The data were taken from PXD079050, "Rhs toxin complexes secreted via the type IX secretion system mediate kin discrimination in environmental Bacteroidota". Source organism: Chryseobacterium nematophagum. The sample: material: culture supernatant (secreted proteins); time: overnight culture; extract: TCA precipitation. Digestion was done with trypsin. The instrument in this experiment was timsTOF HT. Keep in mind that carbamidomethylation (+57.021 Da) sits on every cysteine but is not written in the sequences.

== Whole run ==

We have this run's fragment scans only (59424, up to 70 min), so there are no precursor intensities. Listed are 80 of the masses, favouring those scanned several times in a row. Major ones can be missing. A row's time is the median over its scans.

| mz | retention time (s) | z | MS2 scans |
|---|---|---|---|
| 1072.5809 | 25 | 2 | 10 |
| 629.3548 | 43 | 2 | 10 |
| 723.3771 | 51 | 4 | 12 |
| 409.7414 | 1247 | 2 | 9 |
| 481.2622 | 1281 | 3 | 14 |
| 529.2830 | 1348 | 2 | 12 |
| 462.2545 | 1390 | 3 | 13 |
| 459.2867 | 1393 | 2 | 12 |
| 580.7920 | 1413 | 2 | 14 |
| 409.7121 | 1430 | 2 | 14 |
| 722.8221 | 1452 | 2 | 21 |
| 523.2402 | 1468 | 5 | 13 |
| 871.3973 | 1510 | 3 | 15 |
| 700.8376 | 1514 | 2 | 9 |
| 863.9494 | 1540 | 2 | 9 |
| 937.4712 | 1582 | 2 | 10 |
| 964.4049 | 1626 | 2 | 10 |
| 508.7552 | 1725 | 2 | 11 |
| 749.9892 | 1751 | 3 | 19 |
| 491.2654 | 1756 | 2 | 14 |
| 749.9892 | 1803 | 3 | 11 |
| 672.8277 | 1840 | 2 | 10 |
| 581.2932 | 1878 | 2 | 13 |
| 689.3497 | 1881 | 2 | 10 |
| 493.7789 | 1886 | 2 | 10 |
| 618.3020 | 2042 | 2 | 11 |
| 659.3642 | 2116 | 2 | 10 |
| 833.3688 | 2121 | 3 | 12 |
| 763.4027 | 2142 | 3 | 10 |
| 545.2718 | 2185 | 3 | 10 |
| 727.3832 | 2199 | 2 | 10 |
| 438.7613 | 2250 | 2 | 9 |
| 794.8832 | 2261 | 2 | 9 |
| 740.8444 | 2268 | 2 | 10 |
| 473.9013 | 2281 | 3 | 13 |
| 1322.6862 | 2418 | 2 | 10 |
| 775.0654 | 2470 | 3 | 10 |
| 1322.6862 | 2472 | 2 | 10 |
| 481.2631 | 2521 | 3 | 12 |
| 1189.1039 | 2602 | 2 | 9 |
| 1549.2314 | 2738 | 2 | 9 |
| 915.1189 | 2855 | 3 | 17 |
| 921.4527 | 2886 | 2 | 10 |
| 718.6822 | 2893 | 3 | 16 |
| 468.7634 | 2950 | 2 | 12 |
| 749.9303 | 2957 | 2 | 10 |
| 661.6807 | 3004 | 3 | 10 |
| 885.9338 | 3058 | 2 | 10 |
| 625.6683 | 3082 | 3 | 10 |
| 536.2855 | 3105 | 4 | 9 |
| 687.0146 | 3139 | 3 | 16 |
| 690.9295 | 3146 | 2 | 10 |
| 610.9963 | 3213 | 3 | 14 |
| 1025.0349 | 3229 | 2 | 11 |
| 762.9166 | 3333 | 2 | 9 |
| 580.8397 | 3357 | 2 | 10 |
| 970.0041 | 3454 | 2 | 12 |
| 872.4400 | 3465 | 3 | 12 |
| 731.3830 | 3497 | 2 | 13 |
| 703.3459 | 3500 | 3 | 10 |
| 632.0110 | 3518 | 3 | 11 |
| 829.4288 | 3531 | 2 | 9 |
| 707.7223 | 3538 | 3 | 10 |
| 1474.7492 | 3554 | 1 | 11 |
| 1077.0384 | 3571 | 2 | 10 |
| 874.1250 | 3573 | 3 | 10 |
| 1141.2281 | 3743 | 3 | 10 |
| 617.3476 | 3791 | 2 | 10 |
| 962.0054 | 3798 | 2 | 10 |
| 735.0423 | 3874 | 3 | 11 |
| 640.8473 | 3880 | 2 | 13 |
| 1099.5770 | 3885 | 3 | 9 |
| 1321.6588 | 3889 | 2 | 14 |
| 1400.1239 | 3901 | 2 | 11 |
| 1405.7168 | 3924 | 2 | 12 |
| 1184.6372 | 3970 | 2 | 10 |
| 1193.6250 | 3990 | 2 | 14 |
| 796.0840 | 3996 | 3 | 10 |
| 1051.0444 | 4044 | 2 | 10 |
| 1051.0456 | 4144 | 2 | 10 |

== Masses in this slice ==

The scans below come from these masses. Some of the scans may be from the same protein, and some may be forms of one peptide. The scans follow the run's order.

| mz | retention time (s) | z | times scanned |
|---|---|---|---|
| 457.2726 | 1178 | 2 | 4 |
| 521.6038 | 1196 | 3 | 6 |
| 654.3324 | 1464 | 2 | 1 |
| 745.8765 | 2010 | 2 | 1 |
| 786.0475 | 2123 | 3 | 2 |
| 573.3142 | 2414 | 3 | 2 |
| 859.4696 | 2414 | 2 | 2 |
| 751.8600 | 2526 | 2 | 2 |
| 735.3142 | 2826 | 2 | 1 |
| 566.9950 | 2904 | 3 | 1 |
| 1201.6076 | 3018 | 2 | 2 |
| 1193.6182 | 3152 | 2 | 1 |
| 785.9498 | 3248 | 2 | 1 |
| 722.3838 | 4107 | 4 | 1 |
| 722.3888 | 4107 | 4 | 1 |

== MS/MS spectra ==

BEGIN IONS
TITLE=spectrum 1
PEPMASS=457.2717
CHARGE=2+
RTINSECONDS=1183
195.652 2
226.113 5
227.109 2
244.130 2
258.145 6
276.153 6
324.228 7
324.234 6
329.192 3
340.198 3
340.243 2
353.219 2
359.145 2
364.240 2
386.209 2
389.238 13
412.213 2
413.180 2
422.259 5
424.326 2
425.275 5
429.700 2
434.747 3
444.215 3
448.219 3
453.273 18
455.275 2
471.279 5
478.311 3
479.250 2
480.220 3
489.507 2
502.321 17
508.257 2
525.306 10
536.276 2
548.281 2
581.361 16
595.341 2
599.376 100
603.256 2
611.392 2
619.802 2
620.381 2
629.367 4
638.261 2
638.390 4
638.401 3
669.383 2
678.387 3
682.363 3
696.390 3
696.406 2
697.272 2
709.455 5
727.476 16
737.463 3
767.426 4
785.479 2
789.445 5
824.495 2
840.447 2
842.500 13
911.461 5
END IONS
Call: GEKPLLEK
Assignment confidence: 99%
Peak annotations: 258.145 = y2-H2O, 276.153 = y2, 324.228 = PLL internal, 364.240 = y6^2, 389.238 = y3, 412.213 = b4, 453.273 = PLLE internal, 502.321 = y4, 525.306 = b5, 581.361 = y5-H2O, 599.376 = y5, 620.381 = b6-H2O, 638.390 = b6, 709.455 = y6-H2O, 727.476 = y6, 767.426 = b7

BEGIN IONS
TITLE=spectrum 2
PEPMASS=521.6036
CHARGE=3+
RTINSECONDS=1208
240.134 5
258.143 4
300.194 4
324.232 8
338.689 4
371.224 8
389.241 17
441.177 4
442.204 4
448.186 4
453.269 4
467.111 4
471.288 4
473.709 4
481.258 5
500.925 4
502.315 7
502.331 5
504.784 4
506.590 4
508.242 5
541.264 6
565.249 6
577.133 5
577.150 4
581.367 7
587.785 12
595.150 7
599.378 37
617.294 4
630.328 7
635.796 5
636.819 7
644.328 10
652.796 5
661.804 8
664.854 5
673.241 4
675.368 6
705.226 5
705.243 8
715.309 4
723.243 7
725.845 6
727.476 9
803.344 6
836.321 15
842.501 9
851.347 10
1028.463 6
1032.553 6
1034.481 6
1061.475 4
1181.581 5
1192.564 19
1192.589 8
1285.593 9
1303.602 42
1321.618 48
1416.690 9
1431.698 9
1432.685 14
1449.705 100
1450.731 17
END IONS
Call: no reliable match

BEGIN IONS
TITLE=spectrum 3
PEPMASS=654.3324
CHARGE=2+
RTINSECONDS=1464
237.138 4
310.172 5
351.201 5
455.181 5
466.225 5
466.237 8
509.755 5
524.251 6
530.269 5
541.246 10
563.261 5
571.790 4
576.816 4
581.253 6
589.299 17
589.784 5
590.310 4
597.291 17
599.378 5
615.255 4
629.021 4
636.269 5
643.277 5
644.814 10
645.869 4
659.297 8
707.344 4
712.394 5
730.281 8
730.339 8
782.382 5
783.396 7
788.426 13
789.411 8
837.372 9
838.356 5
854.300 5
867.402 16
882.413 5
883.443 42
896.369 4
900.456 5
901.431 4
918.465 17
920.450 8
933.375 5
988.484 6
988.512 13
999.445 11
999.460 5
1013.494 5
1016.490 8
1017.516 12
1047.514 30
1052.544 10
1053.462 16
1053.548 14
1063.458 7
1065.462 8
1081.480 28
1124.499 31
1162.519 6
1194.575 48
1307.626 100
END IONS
Call: IFEESIDNGKR
Assignment confidence: 99%
Peak annotations: 524.251 = y9^2, 589.299 = y5, 789.411 = y7, 900.456 = y8-H2O, 901.431 = y8-NH3, 918.465 = y8, 1047.514 = y9, 1194.575 = y10

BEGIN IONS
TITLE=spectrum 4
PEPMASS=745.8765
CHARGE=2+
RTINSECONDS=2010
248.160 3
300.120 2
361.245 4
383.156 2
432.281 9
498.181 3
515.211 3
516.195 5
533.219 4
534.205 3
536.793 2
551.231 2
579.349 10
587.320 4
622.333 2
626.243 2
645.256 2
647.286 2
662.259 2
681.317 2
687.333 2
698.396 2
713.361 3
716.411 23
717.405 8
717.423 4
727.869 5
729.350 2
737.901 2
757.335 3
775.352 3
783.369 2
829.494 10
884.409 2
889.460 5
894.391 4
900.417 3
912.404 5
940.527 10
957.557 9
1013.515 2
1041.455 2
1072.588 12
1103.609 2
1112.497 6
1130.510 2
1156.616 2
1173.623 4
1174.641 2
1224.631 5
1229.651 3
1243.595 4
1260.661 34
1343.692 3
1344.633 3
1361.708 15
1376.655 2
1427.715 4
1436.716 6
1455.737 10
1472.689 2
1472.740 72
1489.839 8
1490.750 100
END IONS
Call: ETSTDQIHFALTK
Assignment confidence: 99%
Peak annotations: 248.160 = y2, 300.120 = b3-H2O, 361.245 = y3, 432.281 = y4, 516.195 = b5-H2O, 534.205 = b5, 536.793 = y9^2, 579.349 = y5, 587.320 = y10^2, 662.259 = b6, 698.396 = y6-H2O, 716.411 = y6, 757.335 = b7-H2O, 775.352 = b7, 829.494 = y7, 884.409 = a8, 894.391 = b8-H2O, 912.404 = b8, 940.527 = y8-NH3, 957.557 = y8, 1041.455 = b9-H2O, 1072.588 = y9, 1112.497 = b10-H2O, 1130.510 = b10, 1156.616 = y10-NH3, 1173.623 = y10, 1243.595 = b11, 1260.661 = y11, 1343.692 = y12-H2O, 1344.633 = b12, 1361.708 = y12, 1490.750 = parent

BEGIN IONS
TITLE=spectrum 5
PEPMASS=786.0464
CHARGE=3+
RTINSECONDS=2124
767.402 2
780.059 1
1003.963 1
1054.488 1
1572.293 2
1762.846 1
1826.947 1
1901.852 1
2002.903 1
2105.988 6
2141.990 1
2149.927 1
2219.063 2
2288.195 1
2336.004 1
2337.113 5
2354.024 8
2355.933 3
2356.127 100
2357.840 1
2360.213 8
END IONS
Call: unidentified

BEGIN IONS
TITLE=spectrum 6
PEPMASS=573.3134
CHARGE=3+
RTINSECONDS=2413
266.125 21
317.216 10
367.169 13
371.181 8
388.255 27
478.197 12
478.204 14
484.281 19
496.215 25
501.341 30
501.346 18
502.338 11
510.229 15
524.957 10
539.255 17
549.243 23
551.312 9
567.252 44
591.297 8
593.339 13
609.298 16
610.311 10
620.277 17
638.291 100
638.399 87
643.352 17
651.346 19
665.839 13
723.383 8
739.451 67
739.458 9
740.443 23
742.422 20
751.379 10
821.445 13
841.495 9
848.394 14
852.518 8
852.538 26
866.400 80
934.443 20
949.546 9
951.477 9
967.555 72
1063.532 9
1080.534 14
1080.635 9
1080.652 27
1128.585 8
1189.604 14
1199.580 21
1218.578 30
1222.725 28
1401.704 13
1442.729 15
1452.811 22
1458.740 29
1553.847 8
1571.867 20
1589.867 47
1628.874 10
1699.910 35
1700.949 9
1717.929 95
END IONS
Call: AGHTEAAIDLTHLAGLK
Assignment confidence: 99%
Peak annotations: 266.125 = b3, 317.216 = y3, 367.169 = b4, 388.255 = y4, 478.204 = b5-H2O, 484.281 = y9^2, 496.215 = b5, 501.341 = y5, 539.255 = a6, 549.243 = b6-H2O, 567.252 = b6, 609.298 = b12^2, 620.277 = b7-H2O, 638.291 = b7, 638.399 = y6, 665.839 = b13^2, 723.383 = a8, 739.451 = y7, 751.379 = b8, 848.394 = b9-H2O, 852.538 = y8, 866.400 = b9, 949.546 = y9-H2O, 967.555 = y9, 1080.534 = b11, 1080.635 = y10, 1199.580 = b12-H2O, 1222.725 = y12, 1401.704 = b14, 1452.811 = y14, 1458.740 = b15, 1571.867 = y15-H2O, 1589.867 = y15, 1628.874 = y16-H2O, 1717.929 = parent

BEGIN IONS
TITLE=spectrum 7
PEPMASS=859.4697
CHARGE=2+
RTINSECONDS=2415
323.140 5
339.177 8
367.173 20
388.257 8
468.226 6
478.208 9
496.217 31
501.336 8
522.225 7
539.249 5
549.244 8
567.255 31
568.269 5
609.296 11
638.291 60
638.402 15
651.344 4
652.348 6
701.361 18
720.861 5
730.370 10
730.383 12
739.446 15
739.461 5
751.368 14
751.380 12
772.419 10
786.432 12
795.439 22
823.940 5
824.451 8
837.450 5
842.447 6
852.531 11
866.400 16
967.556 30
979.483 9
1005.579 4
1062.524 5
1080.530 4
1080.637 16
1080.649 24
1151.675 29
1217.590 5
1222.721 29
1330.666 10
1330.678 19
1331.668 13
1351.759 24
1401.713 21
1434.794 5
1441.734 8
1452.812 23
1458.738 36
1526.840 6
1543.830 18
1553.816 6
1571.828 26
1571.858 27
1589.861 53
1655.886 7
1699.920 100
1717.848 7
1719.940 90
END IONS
Same neutral mass as scan 6, at another charge and at about the same time. Recurring here: scan 6's y6, y7, y8, y9, y10, y12, y14 and y15.
Call: AGHTEAAIDLTHLAGLK
Assignment confidence: 99%
Peak annotations: 339.177 = a4, 367.173 = b4, 388.257 = y4, 478.208 = b5-H2O, 496.217 = b5, 501.336 = y5, 549.244 = b6-H2O, 567.255 = b6, 609.296 = b12^2, 638.291 = b7, 638.402 = y6, 701.361 = b14^2, 720.861 = b15-H2O^2, 739.446 = y7, 751.368 = b8, 786.432 = y15-H2O^2, 795.439 = y15^2, 823.940 = y16^2, 852.531 = y8, 866.400 = b9, 967.556 = y9, 979.483 = b10, 1062.524 = b11-H2O, 1080.530 = b11, 1080.637 = y10, 1151.675 = y11, 1217.590 = b12, 1222.721 = y12, 1330.678 = b13, 1351.759 = y13, 1401.713 = b14, 1434.794 = y14-H2O, 1452.812 = y14, 1458.738 = b15, 1543.830 = a16, 1553.816 = b16-H2O, 1571.828 = b16, 1571.858 = y15-H2O, 1589.861 = y15

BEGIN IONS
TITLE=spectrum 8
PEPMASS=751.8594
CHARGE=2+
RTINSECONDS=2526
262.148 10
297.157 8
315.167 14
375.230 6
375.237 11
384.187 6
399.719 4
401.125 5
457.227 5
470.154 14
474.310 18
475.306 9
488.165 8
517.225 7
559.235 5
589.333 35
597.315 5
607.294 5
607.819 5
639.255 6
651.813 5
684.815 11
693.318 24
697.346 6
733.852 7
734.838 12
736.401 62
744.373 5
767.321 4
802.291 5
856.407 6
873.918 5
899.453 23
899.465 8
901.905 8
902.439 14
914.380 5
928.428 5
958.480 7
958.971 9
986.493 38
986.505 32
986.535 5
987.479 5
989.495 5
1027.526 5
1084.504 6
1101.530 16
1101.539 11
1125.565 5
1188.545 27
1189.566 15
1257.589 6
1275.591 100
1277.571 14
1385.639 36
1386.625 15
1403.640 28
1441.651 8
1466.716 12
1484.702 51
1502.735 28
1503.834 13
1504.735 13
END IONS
Call: VQSSDSYFDVLSR
Assignment confidence: 99%
Peak annotations: 262.148 = y2, 297.157 = b3-H2O, 315.167 = b3, 375.237 = y3, 384.187 = b4-H2O, 474.310 = y4, 517.225 = b5, 589.333 = y5, 693.318 = y12-H2O^2, 736.401 = y6, 767.321 = b7, 899.465 = y7, 914.380 = b8, 986.493 = y8, 1084.504 = y9-NH3, 1101.530 = y9, 1188.545 = y10, 1257.589 = y11-H2O, 1275.591 = y11, 1385.639 = y12-H2O, 1386.625 = y12-NH3, 1403.640 = y12

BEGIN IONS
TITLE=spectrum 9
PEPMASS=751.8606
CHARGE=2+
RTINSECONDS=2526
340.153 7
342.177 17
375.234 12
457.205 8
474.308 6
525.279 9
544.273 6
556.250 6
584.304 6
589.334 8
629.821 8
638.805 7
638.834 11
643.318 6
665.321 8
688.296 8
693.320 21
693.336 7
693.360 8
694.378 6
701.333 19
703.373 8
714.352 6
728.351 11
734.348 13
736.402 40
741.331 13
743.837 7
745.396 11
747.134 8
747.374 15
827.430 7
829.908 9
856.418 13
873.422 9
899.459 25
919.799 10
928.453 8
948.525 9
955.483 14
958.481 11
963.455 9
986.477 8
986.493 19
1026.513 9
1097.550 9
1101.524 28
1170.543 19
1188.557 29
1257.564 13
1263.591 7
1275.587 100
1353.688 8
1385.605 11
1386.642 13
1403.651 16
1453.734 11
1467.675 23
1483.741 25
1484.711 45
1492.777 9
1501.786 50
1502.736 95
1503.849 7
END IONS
The same precursor as scan 8 and at about the same time. The peaks in common include scan 8's y5, y6, y7, y8, y9, y10, y11 and y12.
Call: VQSSDSYFDVLSR
Assignment confidence: 99%
Peak annotations: 375.234 = y3, 474.308 = y4, 589.334 = y5, 693.320 = y12-H2O^2, 736.402 = y6, 899.459 = y7, 986.493 = y8, 1101.524 = y9, 1170.543 = y10-H2O, 1188.557 = y10, 1257.564 = y11-H2O, 1275.587 = y11, 1386.642 = y12-NH3, 1403.651 = y12

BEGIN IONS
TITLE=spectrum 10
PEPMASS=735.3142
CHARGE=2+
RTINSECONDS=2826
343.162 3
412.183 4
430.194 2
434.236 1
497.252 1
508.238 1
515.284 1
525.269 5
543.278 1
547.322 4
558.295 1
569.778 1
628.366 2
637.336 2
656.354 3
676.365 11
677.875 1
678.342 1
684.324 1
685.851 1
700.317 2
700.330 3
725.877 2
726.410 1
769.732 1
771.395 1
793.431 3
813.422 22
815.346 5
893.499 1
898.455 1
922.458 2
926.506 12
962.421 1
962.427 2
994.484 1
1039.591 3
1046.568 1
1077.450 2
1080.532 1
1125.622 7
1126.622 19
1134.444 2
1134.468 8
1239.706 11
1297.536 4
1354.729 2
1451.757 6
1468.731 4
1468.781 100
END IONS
Call: TAYGDFDFCAFR
Assignment confidence: 90%
Peak annotations: 700.330 = y5, 815.346 = y6, 962.421 = y7, 1077.450 = y8, 1134.468 = y9, 1297.536 = y10

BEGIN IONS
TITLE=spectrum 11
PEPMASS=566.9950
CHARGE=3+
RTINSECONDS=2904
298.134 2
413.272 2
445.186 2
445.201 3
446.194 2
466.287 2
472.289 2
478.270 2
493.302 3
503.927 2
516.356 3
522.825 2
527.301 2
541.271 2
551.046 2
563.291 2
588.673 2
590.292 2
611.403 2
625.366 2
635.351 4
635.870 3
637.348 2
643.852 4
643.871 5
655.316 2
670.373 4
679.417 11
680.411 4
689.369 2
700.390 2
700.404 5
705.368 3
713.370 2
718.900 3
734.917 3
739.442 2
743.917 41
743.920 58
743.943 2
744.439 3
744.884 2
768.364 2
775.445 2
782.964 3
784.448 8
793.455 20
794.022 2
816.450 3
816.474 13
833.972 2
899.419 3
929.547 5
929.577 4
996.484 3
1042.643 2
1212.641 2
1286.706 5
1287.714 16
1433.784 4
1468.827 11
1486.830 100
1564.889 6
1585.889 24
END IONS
Call: IVSIEDLIHYQLKK
Assignment confidence: 99%
Peak annotations: 413.272 = b4, 516.356 = y4, 527.301 = LIHY internal, 635.351 = y10-NH3^2, 643.852 = y10^2, 679.417 = y5, 700.404 = y11^2, 734.917 = y12-H2O^2, 743.917 = y12^2, 784.448 = y13-H2O^2, 793.455 = y13^2, 816.474 = y6, 929.547 = y7, 1042.643 = y8, 1286.706 = y10, 1468.827 = y12-H2O, 1486.830 = y12, 1585.889 = y13

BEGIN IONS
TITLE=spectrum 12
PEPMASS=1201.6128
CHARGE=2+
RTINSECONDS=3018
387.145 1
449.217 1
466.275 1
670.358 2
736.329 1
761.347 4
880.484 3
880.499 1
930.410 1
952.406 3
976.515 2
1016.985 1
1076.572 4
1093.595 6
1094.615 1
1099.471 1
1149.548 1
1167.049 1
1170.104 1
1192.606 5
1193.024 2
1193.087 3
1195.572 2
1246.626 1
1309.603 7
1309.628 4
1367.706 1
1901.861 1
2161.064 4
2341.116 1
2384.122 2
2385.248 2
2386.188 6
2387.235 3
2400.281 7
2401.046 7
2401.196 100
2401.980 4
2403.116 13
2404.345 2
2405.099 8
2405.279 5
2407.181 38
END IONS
Call: IQSVQNPLNVPLFSENAQEM(ox)K
Assignment confidence: 90%
Peak annotations: 670.358 = b6, 736.329 = y6, 880.484 = b8, 952.406 = y8, 976.515 = b9-H2O, 1076.572 = b10-NH3, 1093.595 = b10, 1099.471 = y9, 1192.606 = parent-H2O^2, 1193.087 = parent-NH3^2, 1309.603 = y11, 2161.064 = y19

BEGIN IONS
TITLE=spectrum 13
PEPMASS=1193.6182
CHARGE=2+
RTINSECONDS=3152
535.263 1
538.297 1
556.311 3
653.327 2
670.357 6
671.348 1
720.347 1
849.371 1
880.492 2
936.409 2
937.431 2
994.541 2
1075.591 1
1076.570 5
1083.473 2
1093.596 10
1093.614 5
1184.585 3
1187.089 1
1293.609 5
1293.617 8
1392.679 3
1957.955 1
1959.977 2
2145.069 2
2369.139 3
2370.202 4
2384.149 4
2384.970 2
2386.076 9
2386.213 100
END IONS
Compared with scan 12, the neutral mass is about 15.99 Da lighter. The peaks in common include scan 12's b6, b8 and b10. Moved by the same mass: scan 12's y6 to 720.347, y8 to 936.409, y9 to 1083.473, y11 to 1293.617, y19 to 2145.069.
Call: IQSVQNPLNVPLFSENAQEMK
Assignment confidence: 99%
Peak annotations: 535.263 = y4, 538.297 = b5-H2O, 556.311 = b5, 653.327 = b6-NH3, 670.357 = b6, 720.347 = y6, 849.371 = y7, 880.492 = b8, 936.409 = y8, 994.541 = b9, 1075.591 = b10-H2O, 1076.570 = b10-NH3, 1083.473 = y9, 1093.596 = b10, 1184.585 = parent-H2O^2, 1293.617 = y11, 1392.679 = y12, 2145.069 = y19, 2386.213 = parent

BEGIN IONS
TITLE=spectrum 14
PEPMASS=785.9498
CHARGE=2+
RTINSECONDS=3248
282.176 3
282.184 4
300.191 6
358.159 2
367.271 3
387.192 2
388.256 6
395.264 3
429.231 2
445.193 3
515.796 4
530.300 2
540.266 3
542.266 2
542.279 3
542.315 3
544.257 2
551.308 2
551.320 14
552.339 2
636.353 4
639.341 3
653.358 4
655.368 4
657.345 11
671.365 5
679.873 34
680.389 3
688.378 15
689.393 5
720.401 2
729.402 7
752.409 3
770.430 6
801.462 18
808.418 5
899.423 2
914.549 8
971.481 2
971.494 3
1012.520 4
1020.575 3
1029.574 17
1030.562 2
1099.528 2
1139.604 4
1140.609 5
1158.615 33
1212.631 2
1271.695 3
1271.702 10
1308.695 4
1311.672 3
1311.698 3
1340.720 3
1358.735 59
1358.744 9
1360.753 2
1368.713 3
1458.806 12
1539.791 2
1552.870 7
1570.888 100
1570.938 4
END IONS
Against scan 11, this peptide measures about 128.08 Da lighter. Moved by the same mass, divided by the ion's charge: that scan's y7 to 801.462 (y6 here), y8 to 914.549 (y7 here), y10 to 1158.615 (y9 here), y11^2 to 636.353 (y10^2 here), y12 to 1358.735 (y11 here).
Call: IVSIEDLIHYQLK
Assignment confidence: 99%
Peak annotations: 282.184 = b3-H2O, 300.191 = b3, 358.159 = IED internal, 388.256 = y3, 395.264 = b4-H2O, 429.231 = VSIE internal, 445.193 = SIED internal, 542.315 = b5, 551.320 = y4, 636.353 = y10^2, 639.341 = b6-H2O, 657.345 = b6, 679.873 = y11^2, 688.378 = y5, 720.401 = y12-H2O^2, 729.402 = y12^2, 770.430 = b7, 801.462 = y6, 914.549 = y7, 1020.575 = b9, 1029.574 = y8, 1140.609 = y9-H2O, 1158.615 = y9, 1271.702 = y10, 1311.698 = b11, 1340.720 = y11-H2O, 1358.735 = y11, 1570.888 = parent

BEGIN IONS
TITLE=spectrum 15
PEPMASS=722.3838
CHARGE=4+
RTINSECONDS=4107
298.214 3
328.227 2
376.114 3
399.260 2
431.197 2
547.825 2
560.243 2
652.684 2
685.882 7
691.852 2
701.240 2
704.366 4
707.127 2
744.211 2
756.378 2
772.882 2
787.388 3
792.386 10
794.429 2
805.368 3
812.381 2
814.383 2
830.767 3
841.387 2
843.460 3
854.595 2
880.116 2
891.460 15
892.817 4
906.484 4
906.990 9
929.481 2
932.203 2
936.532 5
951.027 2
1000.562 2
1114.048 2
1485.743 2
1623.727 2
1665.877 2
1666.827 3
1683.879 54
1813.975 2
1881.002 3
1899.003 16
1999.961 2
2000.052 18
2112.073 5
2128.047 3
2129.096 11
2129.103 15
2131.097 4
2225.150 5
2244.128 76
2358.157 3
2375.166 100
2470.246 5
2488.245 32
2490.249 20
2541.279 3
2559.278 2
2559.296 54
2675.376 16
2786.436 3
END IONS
Call: TILALMDETSKPTDFMRPGHIFPLR
Assignment confidence: 99%
Peak annotations: 298.214 = ILA internal, 328.227 = b3, 376.114 = MDE internal, 399.260 = b4, 431.197 = ALMD internal, 685.882 = y11^2, 792.386 = y20^3, 891.460 = y23^3, 906.484 = y15^2, 906.990 = y15^2 isotope, 936.532 = y8, 1114.048 = y19-NH3^2, 1665.877 = y14-H2O, 1683.879 = y14, 1881.002 = y16-H2O, 1899.003 = y16, 2000.052 = y17, 2112.073 = y18-NH3, 2129.096 = y18, 2244.128 = y19, 2358.157 = y20-NH3, 2375.166 = y20, 2470.246 = y21-H2O, 2488.245 = y21, 2541.279 = y22-H2O, 2559.278 = y22

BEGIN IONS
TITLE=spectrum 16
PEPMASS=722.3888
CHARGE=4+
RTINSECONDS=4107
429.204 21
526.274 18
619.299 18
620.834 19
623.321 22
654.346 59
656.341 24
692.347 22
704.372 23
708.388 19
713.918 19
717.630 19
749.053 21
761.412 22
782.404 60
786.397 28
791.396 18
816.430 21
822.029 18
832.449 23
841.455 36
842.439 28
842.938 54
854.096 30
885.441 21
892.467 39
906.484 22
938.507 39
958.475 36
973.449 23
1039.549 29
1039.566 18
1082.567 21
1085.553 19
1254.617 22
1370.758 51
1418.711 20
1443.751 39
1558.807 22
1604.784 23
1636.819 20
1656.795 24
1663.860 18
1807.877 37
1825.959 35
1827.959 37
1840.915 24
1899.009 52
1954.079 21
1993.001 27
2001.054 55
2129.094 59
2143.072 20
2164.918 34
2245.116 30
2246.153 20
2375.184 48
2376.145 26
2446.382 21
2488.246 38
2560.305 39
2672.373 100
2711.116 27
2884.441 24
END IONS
The same precursor as scan 15 and at about the same time. The peaks in common include scan 15's y15^2, y16, y18, y20 and y21.
Call: TILALMDETSKPTDFMRPGHIFPLR
Assignment confidence: 90%
Peak annotations: 842.439 = y14^2, 842.938 = y14^2 isotope, 906.484 = y15^2, 1370.758 = y11, 1443.751 = parent^2, 1899.009 = y16, 2129.094 = y18, 2375.184 = y20, 2488.246 = y21, 2672.373 = y23

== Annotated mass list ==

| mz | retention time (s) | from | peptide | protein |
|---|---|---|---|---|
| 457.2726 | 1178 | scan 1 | GEKPLLEK | ribB |
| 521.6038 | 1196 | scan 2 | unknown | - |
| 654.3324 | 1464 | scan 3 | IFEESIDNGKR | Uncharacterized protein (A0A3M7LA95) |
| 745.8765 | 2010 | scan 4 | ETSTDQIHFALTK | ribB |
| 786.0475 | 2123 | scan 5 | unknown | - |
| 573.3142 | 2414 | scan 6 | AGHTEAAIDLTHLAGLK | ribB |
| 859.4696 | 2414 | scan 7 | AGHTEAAIDLTHLAGLK | ribB |
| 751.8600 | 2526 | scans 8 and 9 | VQSSDSYFDVLSR | ribB |
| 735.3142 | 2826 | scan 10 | TAYGDFDFCAFR | ribB |
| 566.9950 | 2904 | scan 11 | IVSIEDLIHYQLKK | ribB |
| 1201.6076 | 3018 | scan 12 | IQSVQNPLNVPLFSENAQEM(ox)K | Uncharacterized protein (A0A3M7LA95) |
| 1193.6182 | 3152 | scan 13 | IQSVQNPLNVPLFSENAQEMK | Uncharacterized protein (A0A3M7LA95) |
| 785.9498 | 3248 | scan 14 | IVSIEDLIHYQLK | ribB |
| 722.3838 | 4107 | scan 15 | TILALMDETSKPTDFMRPGHIFPLR | ribB |
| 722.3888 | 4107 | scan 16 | TILALMDETSKPTDFMRPGHIFPLR | ribB |

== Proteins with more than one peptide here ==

- Scans 1, 4, 6, 7, 8, 9, 10, 11, 14, 15 and 16: 8 peptides of 3,4-dihydroxy-2-butanone 4-phosphate synthase (ribB, A0A3M7TIF2). These scans cover residues 111-135, 145-161, 193-206, 220-244, 257-269 and 273-280 of its 373 residues.
- Scans 3, 12 and 13: 2 peptides of Uncharacterized protein (D1632_13040, A0A3M7LA95). These scans cover residues 73-93 and 186-196 of its 283 residues.